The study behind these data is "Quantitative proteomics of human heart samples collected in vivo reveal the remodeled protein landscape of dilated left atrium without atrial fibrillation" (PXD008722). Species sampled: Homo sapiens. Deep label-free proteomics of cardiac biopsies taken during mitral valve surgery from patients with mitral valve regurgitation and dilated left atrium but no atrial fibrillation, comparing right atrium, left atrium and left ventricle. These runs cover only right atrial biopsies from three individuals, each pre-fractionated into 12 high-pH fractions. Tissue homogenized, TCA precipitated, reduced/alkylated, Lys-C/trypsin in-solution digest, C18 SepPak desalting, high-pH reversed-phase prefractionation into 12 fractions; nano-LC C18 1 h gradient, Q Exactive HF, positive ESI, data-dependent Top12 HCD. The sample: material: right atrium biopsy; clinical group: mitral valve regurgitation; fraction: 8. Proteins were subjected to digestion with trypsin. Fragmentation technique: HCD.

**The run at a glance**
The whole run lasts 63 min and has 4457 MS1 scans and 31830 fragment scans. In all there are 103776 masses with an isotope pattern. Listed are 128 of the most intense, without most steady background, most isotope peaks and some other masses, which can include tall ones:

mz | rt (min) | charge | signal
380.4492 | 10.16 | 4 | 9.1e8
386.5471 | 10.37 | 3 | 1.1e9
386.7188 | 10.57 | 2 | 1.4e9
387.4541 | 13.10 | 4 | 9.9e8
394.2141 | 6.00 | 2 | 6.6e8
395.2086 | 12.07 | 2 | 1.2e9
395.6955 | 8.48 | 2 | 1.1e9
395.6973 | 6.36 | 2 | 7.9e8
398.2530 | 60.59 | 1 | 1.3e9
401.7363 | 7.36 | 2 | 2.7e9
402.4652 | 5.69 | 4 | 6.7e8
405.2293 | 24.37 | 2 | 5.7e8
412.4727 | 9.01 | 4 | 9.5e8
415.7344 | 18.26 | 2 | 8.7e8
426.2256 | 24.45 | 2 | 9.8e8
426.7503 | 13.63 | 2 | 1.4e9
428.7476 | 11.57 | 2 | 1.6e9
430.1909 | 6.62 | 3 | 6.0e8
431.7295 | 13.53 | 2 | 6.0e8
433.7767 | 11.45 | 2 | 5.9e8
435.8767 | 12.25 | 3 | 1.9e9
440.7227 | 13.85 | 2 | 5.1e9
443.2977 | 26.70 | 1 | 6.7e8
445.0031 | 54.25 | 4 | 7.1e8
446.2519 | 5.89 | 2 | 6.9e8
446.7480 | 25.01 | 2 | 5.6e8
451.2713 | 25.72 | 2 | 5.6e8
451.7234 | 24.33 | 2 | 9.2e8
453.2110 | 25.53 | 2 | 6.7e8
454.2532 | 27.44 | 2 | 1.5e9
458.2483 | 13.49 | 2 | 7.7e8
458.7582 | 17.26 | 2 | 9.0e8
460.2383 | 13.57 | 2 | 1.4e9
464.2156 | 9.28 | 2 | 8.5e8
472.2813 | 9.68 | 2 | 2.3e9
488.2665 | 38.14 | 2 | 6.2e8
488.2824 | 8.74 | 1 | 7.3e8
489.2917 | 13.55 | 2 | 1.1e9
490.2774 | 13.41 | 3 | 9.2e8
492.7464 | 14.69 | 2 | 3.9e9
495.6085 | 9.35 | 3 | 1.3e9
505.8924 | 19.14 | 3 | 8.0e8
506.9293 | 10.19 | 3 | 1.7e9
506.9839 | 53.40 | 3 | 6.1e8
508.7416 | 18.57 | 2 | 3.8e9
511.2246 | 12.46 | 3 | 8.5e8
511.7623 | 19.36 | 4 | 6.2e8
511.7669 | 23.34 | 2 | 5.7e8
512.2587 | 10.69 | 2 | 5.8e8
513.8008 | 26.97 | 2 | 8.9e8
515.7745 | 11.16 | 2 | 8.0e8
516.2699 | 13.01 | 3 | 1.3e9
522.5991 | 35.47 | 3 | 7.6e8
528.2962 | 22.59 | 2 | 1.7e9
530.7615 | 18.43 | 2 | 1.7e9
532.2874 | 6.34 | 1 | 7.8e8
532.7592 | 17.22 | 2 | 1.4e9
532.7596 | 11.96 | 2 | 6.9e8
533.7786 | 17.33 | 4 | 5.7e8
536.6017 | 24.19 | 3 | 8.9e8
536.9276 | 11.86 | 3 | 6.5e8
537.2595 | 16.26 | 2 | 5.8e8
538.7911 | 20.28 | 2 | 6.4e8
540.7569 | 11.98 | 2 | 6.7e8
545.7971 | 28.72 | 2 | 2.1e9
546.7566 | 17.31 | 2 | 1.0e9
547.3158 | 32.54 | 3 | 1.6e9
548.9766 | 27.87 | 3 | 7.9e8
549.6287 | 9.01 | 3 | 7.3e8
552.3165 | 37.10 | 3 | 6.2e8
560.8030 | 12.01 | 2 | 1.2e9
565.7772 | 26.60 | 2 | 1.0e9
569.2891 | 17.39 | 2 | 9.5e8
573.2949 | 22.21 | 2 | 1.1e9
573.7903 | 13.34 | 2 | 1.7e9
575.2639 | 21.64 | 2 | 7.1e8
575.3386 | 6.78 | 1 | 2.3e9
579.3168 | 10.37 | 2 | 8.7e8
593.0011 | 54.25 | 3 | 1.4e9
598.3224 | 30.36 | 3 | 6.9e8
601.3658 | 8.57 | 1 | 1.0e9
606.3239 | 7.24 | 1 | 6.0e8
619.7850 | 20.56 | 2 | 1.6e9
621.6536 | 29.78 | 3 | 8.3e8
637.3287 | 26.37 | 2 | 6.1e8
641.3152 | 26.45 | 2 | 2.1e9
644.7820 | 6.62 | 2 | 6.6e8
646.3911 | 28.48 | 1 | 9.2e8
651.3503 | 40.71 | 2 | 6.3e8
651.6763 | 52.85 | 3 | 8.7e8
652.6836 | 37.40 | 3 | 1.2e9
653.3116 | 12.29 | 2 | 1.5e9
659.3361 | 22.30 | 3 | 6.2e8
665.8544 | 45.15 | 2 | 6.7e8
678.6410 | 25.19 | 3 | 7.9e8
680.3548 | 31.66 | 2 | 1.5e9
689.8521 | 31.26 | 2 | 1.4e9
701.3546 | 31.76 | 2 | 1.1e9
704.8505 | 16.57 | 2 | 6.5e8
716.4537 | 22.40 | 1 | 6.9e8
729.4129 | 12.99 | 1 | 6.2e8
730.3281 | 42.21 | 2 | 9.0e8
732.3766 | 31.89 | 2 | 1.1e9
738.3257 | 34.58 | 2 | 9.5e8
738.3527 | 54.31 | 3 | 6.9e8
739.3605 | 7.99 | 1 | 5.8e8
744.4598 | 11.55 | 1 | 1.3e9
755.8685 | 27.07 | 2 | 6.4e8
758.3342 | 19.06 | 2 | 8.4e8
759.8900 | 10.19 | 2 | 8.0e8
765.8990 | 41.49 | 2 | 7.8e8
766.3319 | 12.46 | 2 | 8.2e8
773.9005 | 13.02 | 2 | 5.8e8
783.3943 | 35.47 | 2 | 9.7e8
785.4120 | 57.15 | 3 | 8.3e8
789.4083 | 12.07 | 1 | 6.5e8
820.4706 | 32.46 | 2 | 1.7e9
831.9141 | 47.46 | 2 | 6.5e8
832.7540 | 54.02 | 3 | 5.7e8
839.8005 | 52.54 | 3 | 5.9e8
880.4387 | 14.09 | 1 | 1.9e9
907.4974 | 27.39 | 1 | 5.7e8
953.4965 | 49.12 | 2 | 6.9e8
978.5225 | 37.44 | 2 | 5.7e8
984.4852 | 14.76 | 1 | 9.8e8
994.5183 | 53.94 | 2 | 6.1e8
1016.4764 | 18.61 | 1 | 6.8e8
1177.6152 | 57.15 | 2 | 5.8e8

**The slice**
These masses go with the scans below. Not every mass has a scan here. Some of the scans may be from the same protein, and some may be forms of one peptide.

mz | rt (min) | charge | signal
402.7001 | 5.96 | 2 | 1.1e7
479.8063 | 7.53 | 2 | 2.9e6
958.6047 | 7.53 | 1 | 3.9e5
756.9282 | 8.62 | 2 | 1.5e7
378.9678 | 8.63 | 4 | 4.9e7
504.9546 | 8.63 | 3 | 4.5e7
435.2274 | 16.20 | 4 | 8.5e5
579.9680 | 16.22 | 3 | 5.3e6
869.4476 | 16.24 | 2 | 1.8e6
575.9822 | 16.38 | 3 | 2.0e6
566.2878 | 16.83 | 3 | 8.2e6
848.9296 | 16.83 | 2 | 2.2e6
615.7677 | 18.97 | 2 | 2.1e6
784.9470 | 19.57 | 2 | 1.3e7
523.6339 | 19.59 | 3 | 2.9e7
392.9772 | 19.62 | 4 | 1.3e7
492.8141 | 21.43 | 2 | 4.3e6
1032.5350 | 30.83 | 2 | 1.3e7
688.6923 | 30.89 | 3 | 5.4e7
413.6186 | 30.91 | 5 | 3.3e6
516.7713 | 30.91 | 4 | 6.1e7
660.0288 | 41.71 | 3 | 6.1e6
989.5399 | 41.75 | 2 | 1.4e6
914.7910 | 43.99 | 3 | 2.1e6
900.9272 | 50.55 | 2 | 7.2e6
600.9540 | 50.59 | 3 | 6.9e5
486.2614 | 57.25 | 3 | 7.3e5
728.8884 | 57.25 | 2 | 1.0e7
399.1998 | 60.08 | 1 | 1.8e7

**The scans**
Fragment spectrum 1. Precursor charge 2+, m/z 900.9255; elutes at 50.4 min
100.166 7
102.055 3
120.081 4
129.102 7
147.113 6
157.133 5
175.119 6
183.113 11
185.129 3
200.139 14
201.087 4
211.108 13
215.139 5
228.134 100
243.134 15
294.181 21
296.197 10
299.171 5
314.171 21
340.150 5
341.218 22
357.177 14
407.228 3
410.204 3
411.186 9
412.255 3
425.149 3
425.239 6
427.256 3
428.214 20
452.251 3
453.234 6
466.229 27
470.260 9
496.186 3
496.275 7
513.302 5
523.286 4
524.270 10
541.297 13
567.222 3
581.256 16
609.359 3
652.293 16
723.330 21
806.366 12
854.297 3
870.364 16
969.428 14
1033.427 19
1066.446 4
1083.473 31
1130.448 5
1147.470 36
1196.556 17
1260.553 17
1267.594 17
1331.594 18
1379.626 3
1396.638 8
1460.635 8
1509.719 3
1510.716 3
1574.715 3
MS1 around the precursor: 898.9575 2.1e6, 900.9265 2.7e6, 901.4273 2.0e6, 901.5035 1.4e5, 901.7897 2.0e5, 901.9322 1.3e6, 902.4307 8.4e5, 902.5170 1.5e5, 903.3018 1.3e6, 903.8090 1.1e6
Peaks accounted for: 147.11 -> y1 | 294.18 -> y2 | 466.23 -> y4 | 581.26 -> y5 | 652.29 -> y6 | 723.33 -> y7 | 870.36 -> y8 | 1033.43 -> y9 | 1147.47 -> y10 | 1260.55 -> y11 | 1331.59 -> y12 | 1460.64 -> y13 | 228.13 -> b2 | 341.22 -> b3 | 470.26 -> b4 | 541.30 -> b5 | 129.10 -> y1-H2O | 806.37 -> y8-CH4SO | 969.43 -> y9-CH4SO | 1083.47 -> y10-CH4SO | 1130.45 -> y10-NH3 | 1196.56 -> y11-CH4SO | 1267.59 -> y12-CH4SO | 1396.64 -> y13-CH4SO | 1509.72 -> y14-CH4SO | 211.11 -> b2-NH3 | 452.25 -> b4-H2O | 453.23 -> b4-NH3 | 523.29 -> b5-H2O | 524.27 -> b5-NH3 | 200.14 -> a2 | 513.30 -> a5 | 157.13 -> internal AI-CO | 185.13 -> internal AI | 201.09 -> internal EA | 215.14 -> internal LE-CO | 243.13 -> internal LE | 299.17 -> internal AIN | 314.17 -> internal LEA | 357.18 -> internal NLE | 425.15 -> internal NYM(+15.99) | 427.26 -> internal LEAI | 428.21 -> internal NLEA | 496.19 -> internal NYM(+15.99)A | 102.06 -> E immonium | 120.08 -> F immonium | 1510.72 -> y14-CH4SO iso1
Top candidate: LNLEAINYM(+15.99)AADGDFK
Confidence: 0.99

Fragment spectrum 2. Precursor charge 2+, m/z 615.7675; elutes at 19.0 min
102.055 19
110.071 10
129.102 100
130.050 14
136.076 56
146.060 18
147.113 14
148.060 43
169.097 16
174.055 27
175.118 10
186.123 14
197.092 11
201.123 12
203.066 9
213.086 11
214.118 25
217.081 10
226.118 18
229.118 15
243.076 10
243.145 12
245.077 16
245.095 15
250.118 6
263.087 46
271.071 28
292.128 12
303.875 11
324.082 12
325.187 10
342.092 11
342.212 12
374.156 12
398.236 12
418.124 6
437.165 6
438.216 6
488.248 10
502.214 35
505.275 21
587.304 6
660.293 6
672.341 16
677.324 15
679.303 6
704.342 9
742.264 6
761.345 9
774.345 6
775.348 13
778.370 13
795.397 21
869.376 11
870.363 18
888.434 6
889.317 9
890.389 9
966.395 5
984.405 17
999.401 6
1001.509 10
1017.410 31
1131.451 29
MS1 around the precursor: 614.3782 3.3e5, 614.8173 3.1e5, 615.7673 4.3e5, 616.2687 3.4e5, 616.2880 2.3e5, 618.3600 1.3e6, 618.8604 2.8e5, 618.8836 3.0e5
Peaks accounted for: 148.06 -> y1 | 263.09 -> y2 | 889.32 -> y7 | 1017.41 -> y8 | 1131.45 -> y9 | 214.12 -> b2 | 342.21 -> b3 | 505.28 -> b4 | 677.32 -> b6 | 778.37 -> b7 | 130.05 -> y1-H2O | 245.08 -> y2-H2O | 999.40 -> y8-H2O | 197.09 -> b2-NH3 | 325.19 -> b3-NH3 | 488.25 -> b4-NH3 | 660.29 -> b6-NH3 | 761.35 -> b7-NH3 | 186.12 -> a2 | 437.17 -> internal YGDT | 102.06 -> E immonium | 136.08 -> Y immonium
Top candidate: VNKYGDTW(+3.99)DE
Confidence: 0.90

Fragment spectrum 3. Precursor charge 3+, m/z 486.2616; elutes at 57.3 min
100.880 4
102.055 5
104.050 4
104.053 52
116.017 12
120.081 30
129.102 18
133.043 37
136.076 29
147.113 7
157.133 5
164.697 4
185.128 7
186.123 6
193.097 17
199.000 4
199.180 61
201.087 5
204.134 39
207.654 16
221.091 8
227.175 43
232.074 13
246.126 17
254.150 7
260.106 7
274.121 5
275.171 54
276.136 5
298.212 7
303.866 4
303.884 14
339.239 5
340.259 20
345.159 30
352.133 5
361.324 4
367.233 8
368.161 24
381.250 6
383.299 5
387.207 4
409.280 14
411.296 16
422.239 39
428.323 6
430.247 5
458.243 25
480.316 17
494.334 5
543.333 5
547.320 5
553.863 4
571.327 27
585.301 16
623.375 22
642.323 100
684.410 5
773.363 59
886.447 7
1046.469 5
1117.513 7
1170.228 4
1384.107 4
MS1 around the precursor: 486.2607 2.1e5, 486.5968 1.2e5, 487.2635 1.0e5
Peaks accounted for: 147.11 -> y1 | 204.13 -> y2 | 275.17 -> y3 | 422.24 -> y4 | 585.30 -> y5 | 642.32 -> y6 | 773.36 -> y7 | 886.45 -> y8 | 1046.47 -> y9 | 1117.51 -> y10 | 227.18 -> b2 | 340.26 -> b3 | 411.30 -> b4 | 571.33 -> b5 | 684.41 -> b6 | 129.10 -> y1-H2O | 186.12 -> y2-H2O | 199.18 -> a2 | 383.30 -> a4 | 543.33 -> a5 | 157.13 -> internal LA-CO | 185.13 -> internal LA | 193.10 -> internal GY-CO | 221.09 -> internal GY | 232.07 -> internal AC(+57.02) | 246.13 -> internal C(+57.02)I-CO | 274.12 -> internal C(+57.02)I | 276.14 -> internal FAG | 298.21 -> internal ILA | 345.16 -> internal LAC(+57.02) | 352.13 -> internal MGY | 368.16 -> internal GYF | 458.24 -> internal ILAC(+57.02) | 104.05 -> M immonium | 120.08 -> F immonium | 133.04 -> C(cam) immonium | 136.08 -> Y immonium
Top candidate: LILAC(+57.02)IMGYFAGK
Confidence: 0.99

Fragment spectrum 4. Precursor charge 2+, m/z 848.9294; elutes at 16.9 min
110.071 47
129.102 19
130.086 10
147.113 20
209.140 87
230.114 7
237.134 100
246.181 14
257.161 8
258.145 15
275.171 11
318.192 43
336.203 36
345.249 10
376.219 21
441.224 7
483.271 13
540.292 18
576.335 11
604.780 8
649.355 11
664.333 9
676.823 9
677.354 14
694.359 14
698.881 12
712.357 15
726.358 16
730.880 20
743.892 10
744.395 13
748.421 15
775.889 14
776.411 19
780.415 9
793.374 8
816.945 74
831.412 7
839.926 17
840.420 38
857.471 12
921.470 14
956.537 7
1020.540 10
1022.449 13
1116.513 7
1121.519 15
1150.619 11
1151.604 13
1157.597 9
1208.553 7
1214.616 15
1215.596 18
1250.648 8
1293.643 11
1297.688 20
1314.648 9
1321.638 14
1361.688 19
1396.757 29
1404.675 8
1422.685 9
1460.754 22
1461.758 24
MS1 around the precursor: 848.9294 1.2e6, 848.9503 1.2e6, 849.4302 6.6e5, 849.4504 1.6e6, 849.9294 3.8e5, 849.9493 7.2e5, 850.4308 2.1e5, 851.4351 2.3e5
Peaks accounted for: 147.11 -> y1 | 275.17 -> y2 | 376.22 -> y3 | 576.34 -> y5 | 1022.45 -> b8 | 1121.52 -> b9 | 1208.55 -> b10 | 604.78 -> b10^2 | 1321.64 -> b11 | 1422.69 -> b12 | 129.10 -> y1-H2O | 130.09 -> y1-NH3 | 257.16 -> y2-H2O | 258.15 -> y2-NH3 | 1404.68 -> b12-H2O | 1293.64 -> a11 | 839.93 -> precursor-H2O^2 | 840.42 -> precursor-NH3^2
Top candidate: N(+0.98)KNRESYEVSLTQK
Confidence: 0.75
Runners-up: NKN(+0.98)RESYEVSLTQK, 0.15

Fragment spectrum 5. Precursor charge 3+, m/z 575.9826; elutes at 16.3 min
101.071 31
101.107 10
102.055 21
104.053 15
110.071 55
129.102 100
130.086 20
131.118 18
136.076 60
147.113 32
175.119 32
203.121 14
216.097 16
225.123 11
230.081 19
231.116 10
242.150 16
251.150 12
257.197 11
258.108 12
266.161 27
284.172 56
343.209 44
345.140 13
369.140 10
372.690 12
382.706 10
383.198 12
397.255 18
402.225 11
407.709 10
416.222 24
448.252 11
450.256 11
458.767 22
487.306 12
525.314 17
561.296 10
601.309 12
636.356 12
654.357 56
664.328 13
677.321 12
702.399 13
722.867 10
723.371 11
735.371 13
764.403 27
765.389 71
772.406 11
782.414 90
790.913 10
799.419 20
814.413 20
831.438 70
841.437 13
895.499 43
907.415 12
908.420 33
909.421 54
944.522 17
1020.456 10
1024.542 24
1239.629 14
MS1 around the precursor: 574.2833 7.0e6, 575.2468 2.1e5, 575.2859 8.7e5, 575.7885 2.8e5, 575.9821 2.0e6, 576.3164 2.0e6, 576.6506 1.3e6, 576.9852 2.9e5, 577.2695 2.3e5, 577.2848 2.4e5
Peaks accounted for: 147.11 -> y1 | 284.17 -> y2 | 397.26 -> y3 | 525.31 -> y4 | 654.36 -> y5 | 782.41 -> y6 | 895.50 -> y7 | 448.25 -> y7^2 | 1024.54 -> y8 | 1239.63 -> y10 | 735.37 -> y12^2 | 799.42 -> y13^2 | 257.20 -> b2 | 129.10 -> b2^2 | 487.31 -> b4 | 702.40 -> b6 | 831.44 -> b7 | 416.22 -> b7^2 | 944.52 -> b8 | 601.31 -> b10^2 | 130.09 -> y1-NH3 | 266.16 -> y2-H2O | 764.40 -> y6-H2O | 765.39 -> y6-NH3 | 382.71 -> y6-H2O^2 | 383.20 -> y6-NH3^2 | 677.32 -> y11-NH3^2 | 790.91 -> y13-NH3^2 | 814.41 -> b7-NH3 | 407.71 -> b7-NH3^2 | 101.11 -> a1 | 203.12 -> internal VM-CO | 216.10 -> internal SQ | 231.12 -> internal VM | 242.15 -> internal IQ | 251.15 -> internal LH | 258.11 -> internal QE | 345.14 -> internal SQE | 101.07 -> Q immonium | 102.06 -> E immonium | 104.05 -> M immonium | 110.07 -> H immonium
Top candidate: KKVMSQEIQEQLHK
Confidence: 0.99

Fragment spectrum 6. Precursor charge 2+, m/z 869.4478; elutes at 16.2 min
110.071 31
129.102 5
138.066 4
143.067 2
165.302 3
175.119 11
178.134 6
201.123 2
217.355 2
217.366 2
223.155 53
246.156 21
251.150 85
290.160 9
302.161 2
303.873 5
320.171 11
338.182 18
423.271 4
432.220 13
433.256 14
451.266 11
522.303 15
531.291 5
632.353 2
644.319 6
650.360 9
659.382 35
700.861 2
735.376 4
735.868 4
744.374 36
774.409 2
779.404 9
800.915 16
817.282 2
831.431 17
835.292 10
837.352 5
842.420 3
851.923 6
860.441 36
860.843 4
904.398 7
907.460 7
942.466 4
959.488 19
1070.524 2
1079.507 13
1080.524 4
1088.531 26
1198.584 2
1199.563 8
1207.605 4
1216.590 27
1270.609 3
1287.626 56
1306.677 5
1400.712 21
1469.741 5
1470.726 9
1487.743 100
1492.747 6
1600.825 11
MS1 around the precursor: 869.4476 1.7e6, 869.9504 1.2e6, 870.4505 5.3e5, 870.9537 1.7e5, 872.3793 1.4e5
Peaks accounted for: 175.12 -> y1 | 246.16 -> y2 | 432.22 -> y4 | 531.29 -> y5 | 659.38 -> y6 | 774.41 -> y7 | 831.43 -> y8 | 959.49 -> y9 | 1088.53 -> y10 | 1216.59 -> y11 | 1287.63 -> y12 | 644.32 -> y12^2 | 1400.71 -> y13 | 700.86 -> y13^2 | 1487.74 -> y14 | 744.37 -> y14^2 | 1600.83 -> y15 | 800.92 -> y15^2 | 251.15 -> b2 | 338.18 -> b3 | 451.27 -> b4 | 522.30 -> b5 | 650.36 -> b6 | 779.40 -> b7 | 907.46 -> b8 | 1079.51 -> b10 | 1207.61 -> b11 | 1306.68 -> b12 | 1492.75 -> b14 | 942.47 -> y9-NH3 | 1070.52 -> y10-H2O | 1198.58 -> y11-H2O | 1199.56 -> y11-NH3 | 1270.61 -> y12-NH3 | 1469.74 -> y14-H2O | 1470.73 -> y14-NH3 | 735.38 -> y14-H2O^2 | 735.87 -> y14-NH3^2 | 320.17 -> b3-H2O | 433.26 -> b4-H2O | 632.35 -> b6-H2O | 223.16 -> a2 | 423.27 -> a4 | 860.44 -> precursor-H2O^2 | 201.12 -> internal LS | 110.07 -> H immonium
Top candidate: HLSIAQEQGDKVGEAR
Confidence: 0.99

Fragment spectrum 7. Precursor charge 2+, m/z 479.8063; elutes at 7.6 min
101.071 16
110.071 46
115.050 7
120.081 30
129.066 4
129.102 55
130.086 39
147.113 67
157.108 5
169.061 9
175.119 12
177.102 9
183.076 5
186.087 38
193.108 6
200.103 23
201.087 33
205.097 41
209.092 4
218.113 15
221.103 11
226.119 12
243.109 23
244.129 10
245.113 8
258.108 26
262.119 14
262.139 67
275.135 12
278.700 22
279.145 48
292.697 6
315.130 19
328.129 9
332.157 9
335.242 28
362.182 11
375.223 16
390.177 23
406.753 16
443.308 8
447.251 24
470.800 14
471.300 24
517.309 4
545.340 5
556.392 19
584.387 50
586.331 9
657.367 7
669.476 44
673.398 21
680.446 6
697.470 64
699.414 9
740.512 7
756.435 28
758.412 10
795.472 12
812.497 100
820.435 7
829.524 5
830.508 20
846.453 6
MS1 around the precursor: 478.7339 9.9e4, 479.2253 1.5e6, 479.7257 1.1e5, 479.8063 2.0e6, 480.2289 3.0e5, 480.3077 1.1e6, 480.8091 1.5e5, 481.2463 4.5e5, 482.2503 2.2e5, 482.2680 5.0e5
Peaks accounted for: 147.11 -> y1 | 262.14 -> y2 | 375.22 -> y3 | 471.30 -> b4 | 584.39 -> b5 | 292.70 -> b5^2 | 697.47 -> b6 | 812.50 -> b7 | 406.75 -> b7^2 | 129.10 -> y1-H2O | 130.09 -> y1-NH3 | 244.13 -> y2-H2O | 245.11 -> y2-NH3 | 680.45 -> b6-NH3 | 795.47 -> b7-NH3 | 443.31 -> a4 | 556.39 -> a5 | 669.48 -> a6 | 470.80 -> precursor-H2O^2
Top candidate: RKSVLLDK
Confidence: 0.98

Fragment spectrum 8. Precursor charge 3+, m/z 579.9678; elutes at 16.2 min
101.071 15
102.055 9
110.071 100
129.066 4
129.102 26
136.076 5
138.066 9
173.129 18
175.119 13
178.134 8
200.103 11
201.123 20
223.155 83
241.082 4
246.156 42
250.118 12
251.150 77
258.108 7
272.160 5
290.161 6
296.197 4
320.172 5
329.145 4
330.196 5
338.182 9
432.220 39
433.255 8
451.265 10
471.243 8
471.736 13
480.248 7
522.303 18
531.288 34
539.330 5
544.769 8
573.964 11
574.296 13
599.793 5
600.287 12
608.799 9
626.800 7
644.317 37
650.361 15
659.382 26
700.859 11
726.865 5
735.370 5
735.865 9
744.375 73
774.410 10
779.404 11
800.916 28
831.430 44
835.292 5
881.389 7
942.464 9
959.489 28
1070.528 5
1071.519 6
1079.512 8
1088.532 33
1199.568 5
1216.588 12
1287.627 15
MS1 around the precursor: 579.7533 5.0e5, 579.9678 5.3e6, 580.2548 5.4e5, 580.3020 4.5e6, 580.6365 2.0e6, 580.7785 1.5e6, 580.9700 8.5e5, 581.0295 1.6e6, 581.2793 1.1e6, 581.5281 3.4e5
The same neutral mass as scan 6, in a different charge state and at about the same time. Recurring here: that scan's y9, y10, y11, y12, y12^2, y13^2, y14^2 and y15^2.
Peaks accounted for: 175.12 -> y1 | 246.16 -> y2 | 432.22 -> y4 | 531.29 -> y5 | 659.38 -> y6 | 330.20 -> y6^2 | 774.41 -> y7 | 831.43 -> y8 | 959.49 -> y9 | 480.25 -> y9^2 | 1088.53 -> y10 | 544.77 -> y10^2 | 1216.59 -> y11 | 608.80 -> y11^2 | 1287.63 -> y12 | 644.32 -> y12^2 | 700.86 -> y13^2 | 744.38 -> y14^2 | 800.92 -> y15^2 | 251.15 -> b2 | 338.18 -> b3 | 451.27 -> b4 | 522.30 -> b5 | 650.36 -> b6 | 779.40 -> b7 | 1079.51 -> b10 | 942.46 -> y9-NH3 | 471.24 -> y9-H2O^2 | 471.74 -> y9-NH3^2 | 1070.53 -> y10-H2O | 1199.57 -> y11-NH3 | 599.79 -> y11-H2O^2 | 600.29 -> y11-NH3^2 | 735.37 -> y14-H2O^2 | 735.87 -> y14-NH3^2 | 320.17 -> b3-H2O | 433.26 -> b4-H2O | 223.16 -> a2 | 573.96 -> precursor-H2O^3 | 574.30 -> precursor-NH3^3 | 173.13 -> internal LS-CO | 200.10 -> internal AQ | 201.12 -> internal LS | 258.11 -> internal QE | 272.16 -> internal SIA | 329.15 -> internal AQE | 101.07 -> Q immonium | 102.06 -> E immonium | 110.07 -> H immonium
Top candidate: HLSIAQEQGDKVGEAR
Confidence: 0.99

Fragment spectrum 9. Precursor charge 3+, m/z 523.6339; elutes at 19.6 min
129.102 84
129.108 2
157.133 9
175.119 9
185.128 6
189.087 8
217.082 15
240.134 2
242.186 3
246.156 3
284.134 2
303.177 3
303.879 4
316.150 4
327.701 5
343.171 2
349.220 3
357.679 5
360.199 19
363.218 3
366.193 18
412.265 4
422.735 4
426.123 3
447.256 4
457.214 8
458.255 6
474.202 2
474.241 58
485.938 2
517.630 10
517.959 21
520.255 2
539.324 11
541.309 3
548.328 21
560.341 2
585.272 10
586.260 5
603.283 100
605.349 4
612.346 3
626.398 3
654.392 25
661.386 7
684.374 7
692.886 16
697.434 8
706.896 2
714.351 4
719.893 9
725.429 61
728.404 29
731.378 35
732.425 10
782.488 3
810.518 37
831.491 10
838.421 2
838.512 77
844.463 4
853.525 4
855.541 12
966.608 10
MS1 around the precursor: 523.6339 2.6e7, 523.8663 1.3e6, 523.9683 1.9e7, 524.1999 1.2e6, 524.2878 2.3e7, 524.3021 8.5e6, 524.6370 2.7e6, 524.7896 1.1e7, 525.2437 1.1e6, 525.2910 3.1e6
Peaks accounted for: 175.12 -> y1 | 246.16 -> y2 | 303.18 -> y3 | 360.20 -> y4 | 474.24 -> y5 | 603.28 -> y6 | 731.38 -> y7 | 366.19 -> y7^2 | 844.46 -> y8 | 422.74 -> y8^2 | 458.26 -> y9^2 | 692.89 -> y13^2 | 728.40 -> y14^2 | 485.94 -> y14^3 | 185.13 -> b2 | 412.27 -> b4 | 654.39 -> b6 | 327.70 -> b6^2 | 725.43 -> b7 | 363.22 -> b7^2 | 838.51 -> b8 | 966.61 -> b9 | 548.33 -> b10^2 | 605.35 -> b11^2 | 343.17 -> y4-NH3 | 457.21 -> y5-NH3 | 585.27 -> y6-H2O | 586.26 -> y6-NH3 | 714.35 -> y7-NH3 | 357.68 -> y7-NH3^2 | 684.37 -> y13-NH3^2 | 719.89 -> y14-NH3^2 | 539.32 -> b10-H2O^2 | 157.13 -> a2 | 626.40 -> a6 | 697.43 -> a7 | 810.52 -> a8 | 517.63 -> precursor-H2O^3 | 517.96 -> precursor-NH3^3 | 242.19 -> internal LK
Top candidate: LAARLEALKENGGAR
Confidence: 0.99
Probable co-eluting peptide: SEVATLTAAGK/2 at m/z 524.29, with 217.08 -> b2 | 316.15 -> b3 | 447.26 -> y5 | 560.34 -> y6 | 661.39 -> y7 | 732.43 -> y8 | 831.49 -> y9

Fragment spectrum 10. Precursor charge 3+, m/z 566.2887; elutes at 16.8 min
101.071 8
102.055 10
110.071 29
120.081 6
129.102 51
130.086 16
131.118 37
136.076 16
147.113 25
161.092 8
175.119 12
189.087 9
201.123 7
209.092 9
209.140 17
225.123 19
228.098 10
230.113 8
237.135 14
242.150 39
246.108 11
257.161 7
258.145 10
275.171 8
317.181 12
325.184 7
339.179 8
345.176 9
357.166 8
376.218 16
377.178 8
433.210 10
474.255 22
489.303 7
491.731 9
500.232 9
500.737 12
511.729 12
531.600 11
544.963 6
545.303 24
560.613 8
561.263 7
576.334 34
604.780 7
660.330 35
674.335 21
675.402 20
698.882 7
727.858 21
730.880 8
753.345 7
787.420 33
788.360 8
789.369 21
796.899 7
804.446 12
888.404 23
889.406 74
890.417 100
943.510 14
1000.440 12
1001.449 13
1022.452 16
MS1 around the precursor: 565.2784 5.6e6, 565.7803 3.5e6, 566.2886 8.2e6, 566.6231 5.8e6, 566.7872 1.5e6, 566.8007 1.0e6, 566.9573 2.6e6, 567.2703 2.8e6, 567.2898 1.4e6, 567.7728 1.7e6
Peaks accounted for: 147.11 -> y1 | 275.17 -> y2 | 376.22 -> y3 | 489.30 -> y4 | 576.33 -> y5 | 675.40 -> y6 | 804.45 -> y7 | 727.86 -> y12^2 | 1022.45 -> b8 | 511.73 -> b8^2 | 561.26 -> b9^2 | 604.78 -> b10^2 | 129.10 -> y1-H2O | 130.09 -> y1-NH3 | 257.16 -> y2-H2O | 258.15 -> y2-NH3 | 787.42 -> y7-NH3 | 357.17 -> b6-NH3^2 | 560.61 -> precursor-NH3^3 | 101.07 -> Q immonium | 102.06 -> E immonium | 136.08 -> Y immonium
Top candidate: NKN(+0.98)RESYEVSLTQK
Confidence: 0.80
Runners-up: N(+0.98)KNRESYEVSLTQK, 0.10

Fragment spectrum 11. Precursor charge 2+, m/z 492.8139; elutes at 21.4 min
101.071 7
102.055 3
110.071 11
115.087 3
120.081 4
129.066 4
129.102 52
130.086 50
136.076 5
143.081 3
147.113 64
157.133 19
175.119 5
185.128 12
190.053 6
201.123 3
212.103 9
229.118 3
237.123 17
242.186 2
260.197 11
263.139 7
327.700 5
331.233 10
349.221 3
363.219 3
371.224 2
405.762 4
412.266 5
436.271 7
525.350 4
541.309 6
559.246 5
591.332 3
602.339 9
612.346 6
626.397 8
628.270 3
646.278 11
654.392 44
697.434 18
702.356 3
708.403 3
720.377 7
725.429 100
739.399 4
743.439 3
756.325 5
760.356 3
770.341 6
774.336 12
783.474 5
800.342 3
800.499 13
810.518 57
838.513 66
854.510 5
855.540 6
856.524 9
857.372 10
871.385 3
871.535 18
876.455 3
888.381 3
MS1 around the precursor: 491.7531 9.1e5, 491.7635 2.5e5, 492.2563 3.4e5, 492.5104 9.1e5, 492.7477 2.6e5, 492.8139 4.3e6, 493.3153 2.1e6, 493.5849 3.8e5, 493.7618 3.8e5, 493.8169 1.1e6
Against scan 9, this peptide measures about 584.27 Da lighter. The peaks in common include scan 9's b2, b4, b6, b6^2, b7, b7^2 and b8. Shifted by that mass, divided by the ion's charge: scan 9's y7 to 147.11 (y1 here), y8 to 260.20 (y2 here), y14^2 to 436.27 (y8^2 here).
Peaks accounted for: 147.11 -> y1 | 260.20 -> y2 | 331.23 -> y3 | 800.50 -> y7 | 871.54 -> y8 | 436.27 -> y8^2 | 185.13 -> b2 | 412.27 -> b4 | 525.35 -> b5 | 654.39 -> b6 | 327.70 -> b6^2 | 725.43 -> b7 | 363.22 -> b7^2 | 838.51 -> b8 | 129.10 -> y1-H2O | 130.09 -> y1-NH3 | 242.19 -> y2-H2O | 783.47 -> y7-NH3 | 854.51 -> y8-NH3 | 708.40 -> b7-NH3 | 157.13 -> a2 | 626.40 -> a6 | 697.43 -> a7 | 810.52 -> a8 | 115.09 -> internal AA-CO | 143.08 -> internal AA | 102.06 -> E immonium
Top candidate: LAARLEALK
Confidence: 0.99

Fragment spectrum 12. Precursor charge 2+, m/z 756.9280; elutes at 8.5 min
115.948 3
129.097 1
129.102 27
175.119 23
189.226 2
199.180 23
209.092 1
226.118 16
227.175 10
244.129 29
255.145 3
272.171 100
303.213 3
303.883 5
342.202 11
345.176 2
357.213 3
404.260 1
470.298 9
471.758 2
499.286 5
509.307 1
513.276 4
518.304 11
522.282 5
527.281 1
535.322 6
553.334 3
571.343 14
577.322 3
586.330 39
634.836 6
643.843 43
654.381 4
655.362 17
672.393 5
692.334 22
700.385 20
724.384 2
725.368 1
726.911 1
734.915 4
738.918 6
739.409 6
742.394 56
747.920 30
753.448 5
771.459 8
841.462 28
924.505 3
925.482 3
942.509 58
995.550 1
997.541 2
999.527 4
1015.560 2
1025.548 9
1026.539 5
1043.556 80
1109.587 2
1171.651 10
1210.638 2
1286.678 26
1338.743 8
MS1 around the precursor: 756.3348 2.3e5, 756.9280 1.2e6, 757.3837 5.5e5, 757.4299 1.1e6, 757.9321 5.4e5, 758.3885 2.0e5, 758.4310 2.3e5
Peaks accounted for: 175.12 -> y1 | 303.21 -> y2 | 404.26 -> y3 | 518.30 -> y4 | 655.36 -> y5 | 742.39 -> y6 | 841.46 -> y7 | 942.51 -> y8 | 471.76 -> y8^2 | 1043.56 -> y9 | 522.28 -> y9^2 | 1171.65 -> y10 | 586.33 -> y10^2 | 1286.68 -> y11 | 643.84 -> y11^2 | 700.39 -> y12^2 | 227.18 -> b2 | 342.20 -> b3 | 470.30 -> b4 | 571.34 -> b5 | 672.39 -> b6 | 771.46 -> b7 | 995.55 -> b9 | 1109.59 -> b10 | 1210.64 -> b11 | 1338.74 -> b12 | 724.38 -> y6-H2O | 725.37 -> y6-NH3 | 924.51 -> y8-H2O | 925.48 -> y8-NH3 | 1025.55 -> y9-H2O | 1026.54 -> y9-NH3 | 513.28 -> y9-H2O^2 | 577.32 -> y10-H2O^2 | 634.84 -> y11-H2O^2 | 553.33 -> b5-H2O | 654.38 -> b6-H2O | 753.45 -> b7-H2O | 199.18 -> a2 | 747.92 -> precursor-H2O^2 | 244.13 -> internal DK | 345.18 -> internal DKT | 357.21 -> internal LDK
Top candidate: LLDKTTVSHNTKR
Confidence: 0.99

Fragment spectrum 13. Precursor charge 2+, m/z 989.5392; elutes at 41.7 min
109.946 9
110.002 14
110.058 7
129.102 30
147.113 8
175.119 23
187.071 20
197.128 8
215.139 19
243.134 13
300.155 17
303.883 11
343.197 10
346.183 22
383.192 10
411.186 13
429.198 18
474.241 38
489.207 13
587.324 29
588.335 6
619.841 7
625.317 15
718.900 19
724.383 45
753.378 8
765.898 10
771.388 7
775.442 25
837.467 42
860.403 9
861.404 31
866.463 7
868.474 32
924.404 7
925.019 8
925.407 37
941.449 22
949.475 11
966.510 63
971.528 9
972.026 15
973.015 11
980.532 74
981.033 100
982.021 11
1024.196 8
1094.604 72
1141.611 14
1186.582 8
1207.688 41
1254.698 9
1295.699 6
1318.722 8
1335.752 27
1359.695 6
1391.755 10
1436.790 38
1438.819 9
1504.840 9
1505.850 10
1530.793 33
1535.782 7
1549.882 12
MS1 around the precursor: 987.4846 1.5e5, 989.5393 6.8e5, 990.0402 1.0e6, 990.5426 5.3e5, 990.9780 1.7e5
Peaks accounted for: 175.12 -> y1 | 346.18 -> y3 | 474.24 -> y4 | 587.32 -> y5 | 724.38 -> y6 | 837.47 -> y7 | 966.51 -> y8 | 1094.60 -> y9 | 1207.69 -> y10 | 1335.75 -> y11 | 1436.79 -> y12 | 718.90 -> y12^2 | 1549.88 -> y13 | 775.44 -> y13^2 | 868.47 -> y15^2 | 925.02 -> y16^2 | 243.13 -> b2 | 300.16 -> b3 | 429.20 -> b4 | 771.39 -> b7 | 1141.61 -> b10 | 1254.70 -> b11 | 1391.76 -> b12 | 1504.84 -> b13 | 949.48 -> y8-NH3 | 1318.72 -> y11-NH3 | 411.19 -> b4-H2O | 625.32 -> b6-H2O | 753.38 -> b7-H2O | 866.46 -> b8-H2O | 215.14 -> a2 | 980.53 -> precursor-H2O^2 | 981.03 -> precursor-NH3^2 | 187.07 -> internal GE | 343.20 -> internal LTQ | 1505.85 -> b13 iso1
Top candidate: EIGELTQLKELHIQGNR
Confidence: 0.99

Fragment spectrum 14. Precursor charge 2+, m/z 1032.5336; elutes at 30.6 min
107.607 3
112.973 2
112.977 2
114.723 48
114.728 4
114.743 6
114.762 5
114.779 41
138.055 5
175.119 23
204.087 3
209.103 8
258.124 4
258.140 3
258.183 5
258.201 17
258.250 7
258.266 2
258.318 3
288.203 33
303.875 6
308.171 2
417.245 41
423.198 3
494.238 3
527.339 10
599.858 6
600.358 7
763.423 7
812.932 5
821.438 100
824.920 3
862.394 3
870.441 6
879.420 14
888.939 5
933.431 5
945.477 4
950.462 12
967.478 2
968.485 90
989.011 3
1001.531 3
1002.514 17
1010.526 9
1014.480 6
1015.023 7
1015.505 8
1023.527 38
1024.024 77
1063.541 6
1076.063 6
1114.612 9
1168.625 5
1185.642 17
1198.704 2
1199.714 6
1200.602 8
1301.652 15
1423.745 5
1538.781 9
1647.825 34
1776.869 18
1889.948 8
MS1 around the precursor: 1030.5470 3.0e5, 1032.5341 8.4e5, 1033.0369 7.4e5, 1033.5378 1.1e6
Peaks accounted for: 175.12 -> y1 | 288.20 -> y2 | 417.25 -> y3 | 879.42 -> y7 | 950.46 -> y8 | 1063.54 -> y9 | 1200.60 -> y10 | 1301.65 -> y11 | 821.44 -> y14^2 | 209.10 -> b2 | 308.17 -> b3 | 423.20 -> b4 | 494.24 -> b5 | 763.42 -> b7 | 1001.53 -> b9 | 1114.61 -> b10 | 1185.64 -> b11 | 1647.83 -> b15 | 1776.87 -> b16 | 888.94 -> b16^2 | 1889.95 -> b17 | 945.48 -> b17^2 | 862.39 -> y7-NH3 | 933.43 -> y8-NH3 | 812.93 -> y14-NH3^2 | 870.44 -> y15-NH3^2 | 1168.63 -> b11-NH3 | 1023.53 -> precursor-H2O^2 | 1024.02 -> precursor-NH3^2
Top candidate: AHVDALRTHLAPYSDELR
Confidence: 0.99

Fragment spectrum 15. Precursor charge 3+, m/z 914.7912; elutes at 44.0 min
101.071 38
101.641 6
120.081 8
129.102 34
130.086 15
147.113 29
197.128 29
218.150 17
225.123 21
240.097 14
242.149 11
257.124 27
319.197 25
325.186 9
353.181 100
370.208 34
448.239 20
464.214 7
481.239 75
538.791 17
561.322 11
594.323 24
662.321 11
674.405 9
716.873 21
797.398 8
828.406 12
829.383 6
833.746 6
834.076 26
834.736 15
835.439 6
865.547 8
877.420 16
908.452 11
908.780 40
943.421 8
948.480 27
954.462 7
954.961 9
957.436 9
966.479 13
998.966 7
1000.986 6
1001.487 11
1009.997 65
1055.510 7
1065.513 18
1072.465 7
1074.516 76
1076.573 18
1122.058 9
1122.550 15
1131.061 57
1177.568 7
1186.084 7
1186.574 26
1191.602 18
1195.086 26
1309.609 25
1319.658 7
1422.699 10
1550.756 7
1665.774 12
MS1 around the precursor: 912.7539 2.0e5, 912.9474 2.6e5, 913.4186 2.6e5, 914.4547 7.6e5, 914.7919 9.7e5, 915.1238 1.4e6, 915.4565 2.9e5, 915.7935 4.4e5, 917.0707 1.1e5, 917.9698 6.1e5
Peaks accounted for: -
Top candidate: unknown

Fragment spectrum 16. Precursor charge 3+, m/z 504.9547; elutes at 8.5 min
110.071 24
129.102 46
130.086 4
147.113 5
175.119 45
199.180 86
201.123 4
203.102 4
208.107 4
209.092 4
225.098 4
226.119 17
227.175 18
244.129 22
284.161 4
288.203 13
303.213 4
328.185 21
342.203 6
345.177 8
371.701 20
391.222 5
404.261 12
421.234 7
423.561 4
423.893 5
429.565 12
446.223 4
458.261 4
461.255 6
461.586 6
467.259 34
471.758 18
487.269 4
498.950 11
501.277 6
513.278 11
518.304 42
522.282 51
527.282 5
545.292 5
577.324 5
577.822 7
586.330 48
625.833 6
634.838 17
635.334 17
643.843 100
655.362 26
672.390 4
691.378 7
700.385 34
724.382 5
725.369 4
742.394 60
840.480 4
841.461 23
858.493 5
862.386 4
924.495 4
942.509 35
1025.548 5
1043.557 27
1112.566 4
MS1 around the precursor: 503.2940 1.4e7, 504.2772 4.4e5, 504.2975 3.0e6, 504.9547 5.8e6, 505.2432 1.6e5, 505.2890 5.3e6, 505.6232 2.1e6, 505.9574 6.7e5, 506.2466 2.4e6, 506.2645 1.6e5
Same neutral mass as scan 12, at another charge and at about the same time. Shared peaks include that scan's y7, y8, y8^2, y9, y9^2, y10^2, y11^2 and y12^2.
Peaks accounted for: 175.12 -> y1 | 303.21 -> y2 | 404.26 -> y3 | 518.30 -> y4 | 655.36 -> y5 | 328.19 -> y5^2 | 742.39 -> y6 | 371.70 -> y6^2 | 841.46 -> y7 | 421.23 -> y7^2 | 942.51 -> y8 | 471.76 -> y8^2 | 1043.56 -> y9 | 522.28 -> y9^2 | 586.33 -> y10^2 | 391.22 -> y10^3 | 643.84 -> y11^2 | 429.57 -> y11^3 | 700.39 -> y12^2 | 467.26 -> y12^3 | 227.18 -> b2 | 342.20 -> b3 | 672.39 -> b6 | 858.49 -> b8 | 501.28 -> y4-NH3 | 724.38 -> y6-H2O | 725.37 -> y6-NH3 | 924.50 -> y8-H2O | 1025.55 -> y9-H2O | 513.28 -> y9-H2O^2 | 577.32 -> y10-H2O^2 | 577.82 -> y10-NH3^2 | 634.84 -> y11-H2O^2 | 635.33 -> y11-NH3^2 | 691.38 -> y12-H2O^2 | 840.48 -> b8-H2O | 199.18 -> a2 | 498.95 -> precursor-H2O^3 | 201.12 -> internal TV | 203.10 -> internal TT | 225.10 -> internal SH | 244.13 -> internal DK | 345.18 -> internal DKT | 446.22 -> internal DKTT | 458.26 -> internal LDKT | 110.07 -> H immonium
Top candidate: LLDKTTVSHNTKR
Confidence: 0.99

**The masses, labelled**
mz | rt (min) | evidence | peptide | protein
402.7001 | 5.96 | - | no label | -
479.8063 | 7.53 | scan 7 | RKSVLLDK | COL6A3
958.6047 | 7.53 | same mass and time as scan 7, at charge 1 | RKSVLLDK | COL6A3
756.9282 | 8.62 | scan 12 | LLDKTTVSHNTKR | CYB5R1
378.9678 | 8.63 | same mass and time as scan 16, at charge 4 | LLDKTTVSHNTKR | CYB5R1
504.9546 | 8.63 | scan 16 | LLDKTTVSHNTKR | CYB5R1
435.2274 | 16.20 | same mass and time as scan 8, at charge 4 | HLSIAQEQGDKVGEAR | GPSM1
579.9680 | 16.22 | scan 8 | HLSIAQEQGDKVGEAR | GPSM1
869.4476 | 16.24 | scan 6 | HLSIAQEQGDKVGEAR | GPSM1
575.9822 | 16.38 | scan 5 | KKVMSQEIQEQLHK | DYNC1H1
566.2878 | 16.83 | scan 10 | NKN(+0.98)RESYEVSLTQK (site uncertain) | OCIAD1
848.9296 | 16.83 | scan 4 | N(+0.98)KNRESYEVSLTQK (site uncertain) | OCIAD1
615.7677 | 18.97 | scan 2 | VNKYGDTW(+3.99)DE | OCIAD1
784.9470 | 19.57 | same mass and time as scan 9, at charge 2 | LAARLEALKENGGAR | APOA1
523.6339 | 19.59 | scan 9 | LAARLEALKENGGAR | APOA1
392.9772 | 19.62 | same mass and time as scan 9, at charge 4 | LAARLEALKENGGAR | APOA1
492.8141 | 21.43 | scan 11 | LAARLEALK | APOA1
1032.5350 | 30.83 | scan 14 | AHVDALRTHLAPYSDELR | APOA1
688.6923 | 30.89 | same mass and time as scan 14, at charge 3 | AHVDALRTHLAPYSDELR | APOA1
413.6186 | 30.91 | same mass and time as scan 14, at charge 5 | AHVDALRTHLAPYSDELR | APOA1
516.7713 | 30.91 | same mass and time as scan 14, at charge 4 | AHVDALRTHLAPYSDELR | APOA1
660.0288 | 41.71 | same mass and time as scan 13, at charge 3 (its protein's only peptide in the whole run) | EIGELTQLKELHIQGNR | RSU1 (rests on one peptide)
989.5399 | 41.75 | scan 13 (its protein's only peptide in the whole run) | EIGELTQLKELHIQGNR | RSU1 (rests on one peptide)
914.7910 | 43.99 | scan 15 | no label | -
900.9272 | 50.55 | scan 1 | LNLEAINYM(+15.99)AADGDFK | LGALS1
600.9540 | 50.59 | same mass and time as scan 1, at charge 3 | LNLEAINYM(+15.99)AADGDFK | LGALS1
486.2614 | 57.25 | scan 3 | LILAC(+57.02)IMGYFAGK | OCIAD1
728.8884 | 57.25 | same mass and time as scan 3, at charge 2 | LILAC(+57.02)IMGYFAGK | OCIAD1
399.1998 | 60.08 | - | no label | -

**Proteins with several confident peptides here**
- Scans 2, 3, 4 and 10: 3 peptides of OCIA domain-containing protein 1 (OCIAD1, Q9NX40). These scans cover residues 79-91, 204-217 and 236-245 of its 245 residues.
- Scans 9, 11 and 14: 3 peptides of Apolipoprotein A-I (APOA1, P02647). These scans cover residues 178-195 and 198-212 of its 267 residues.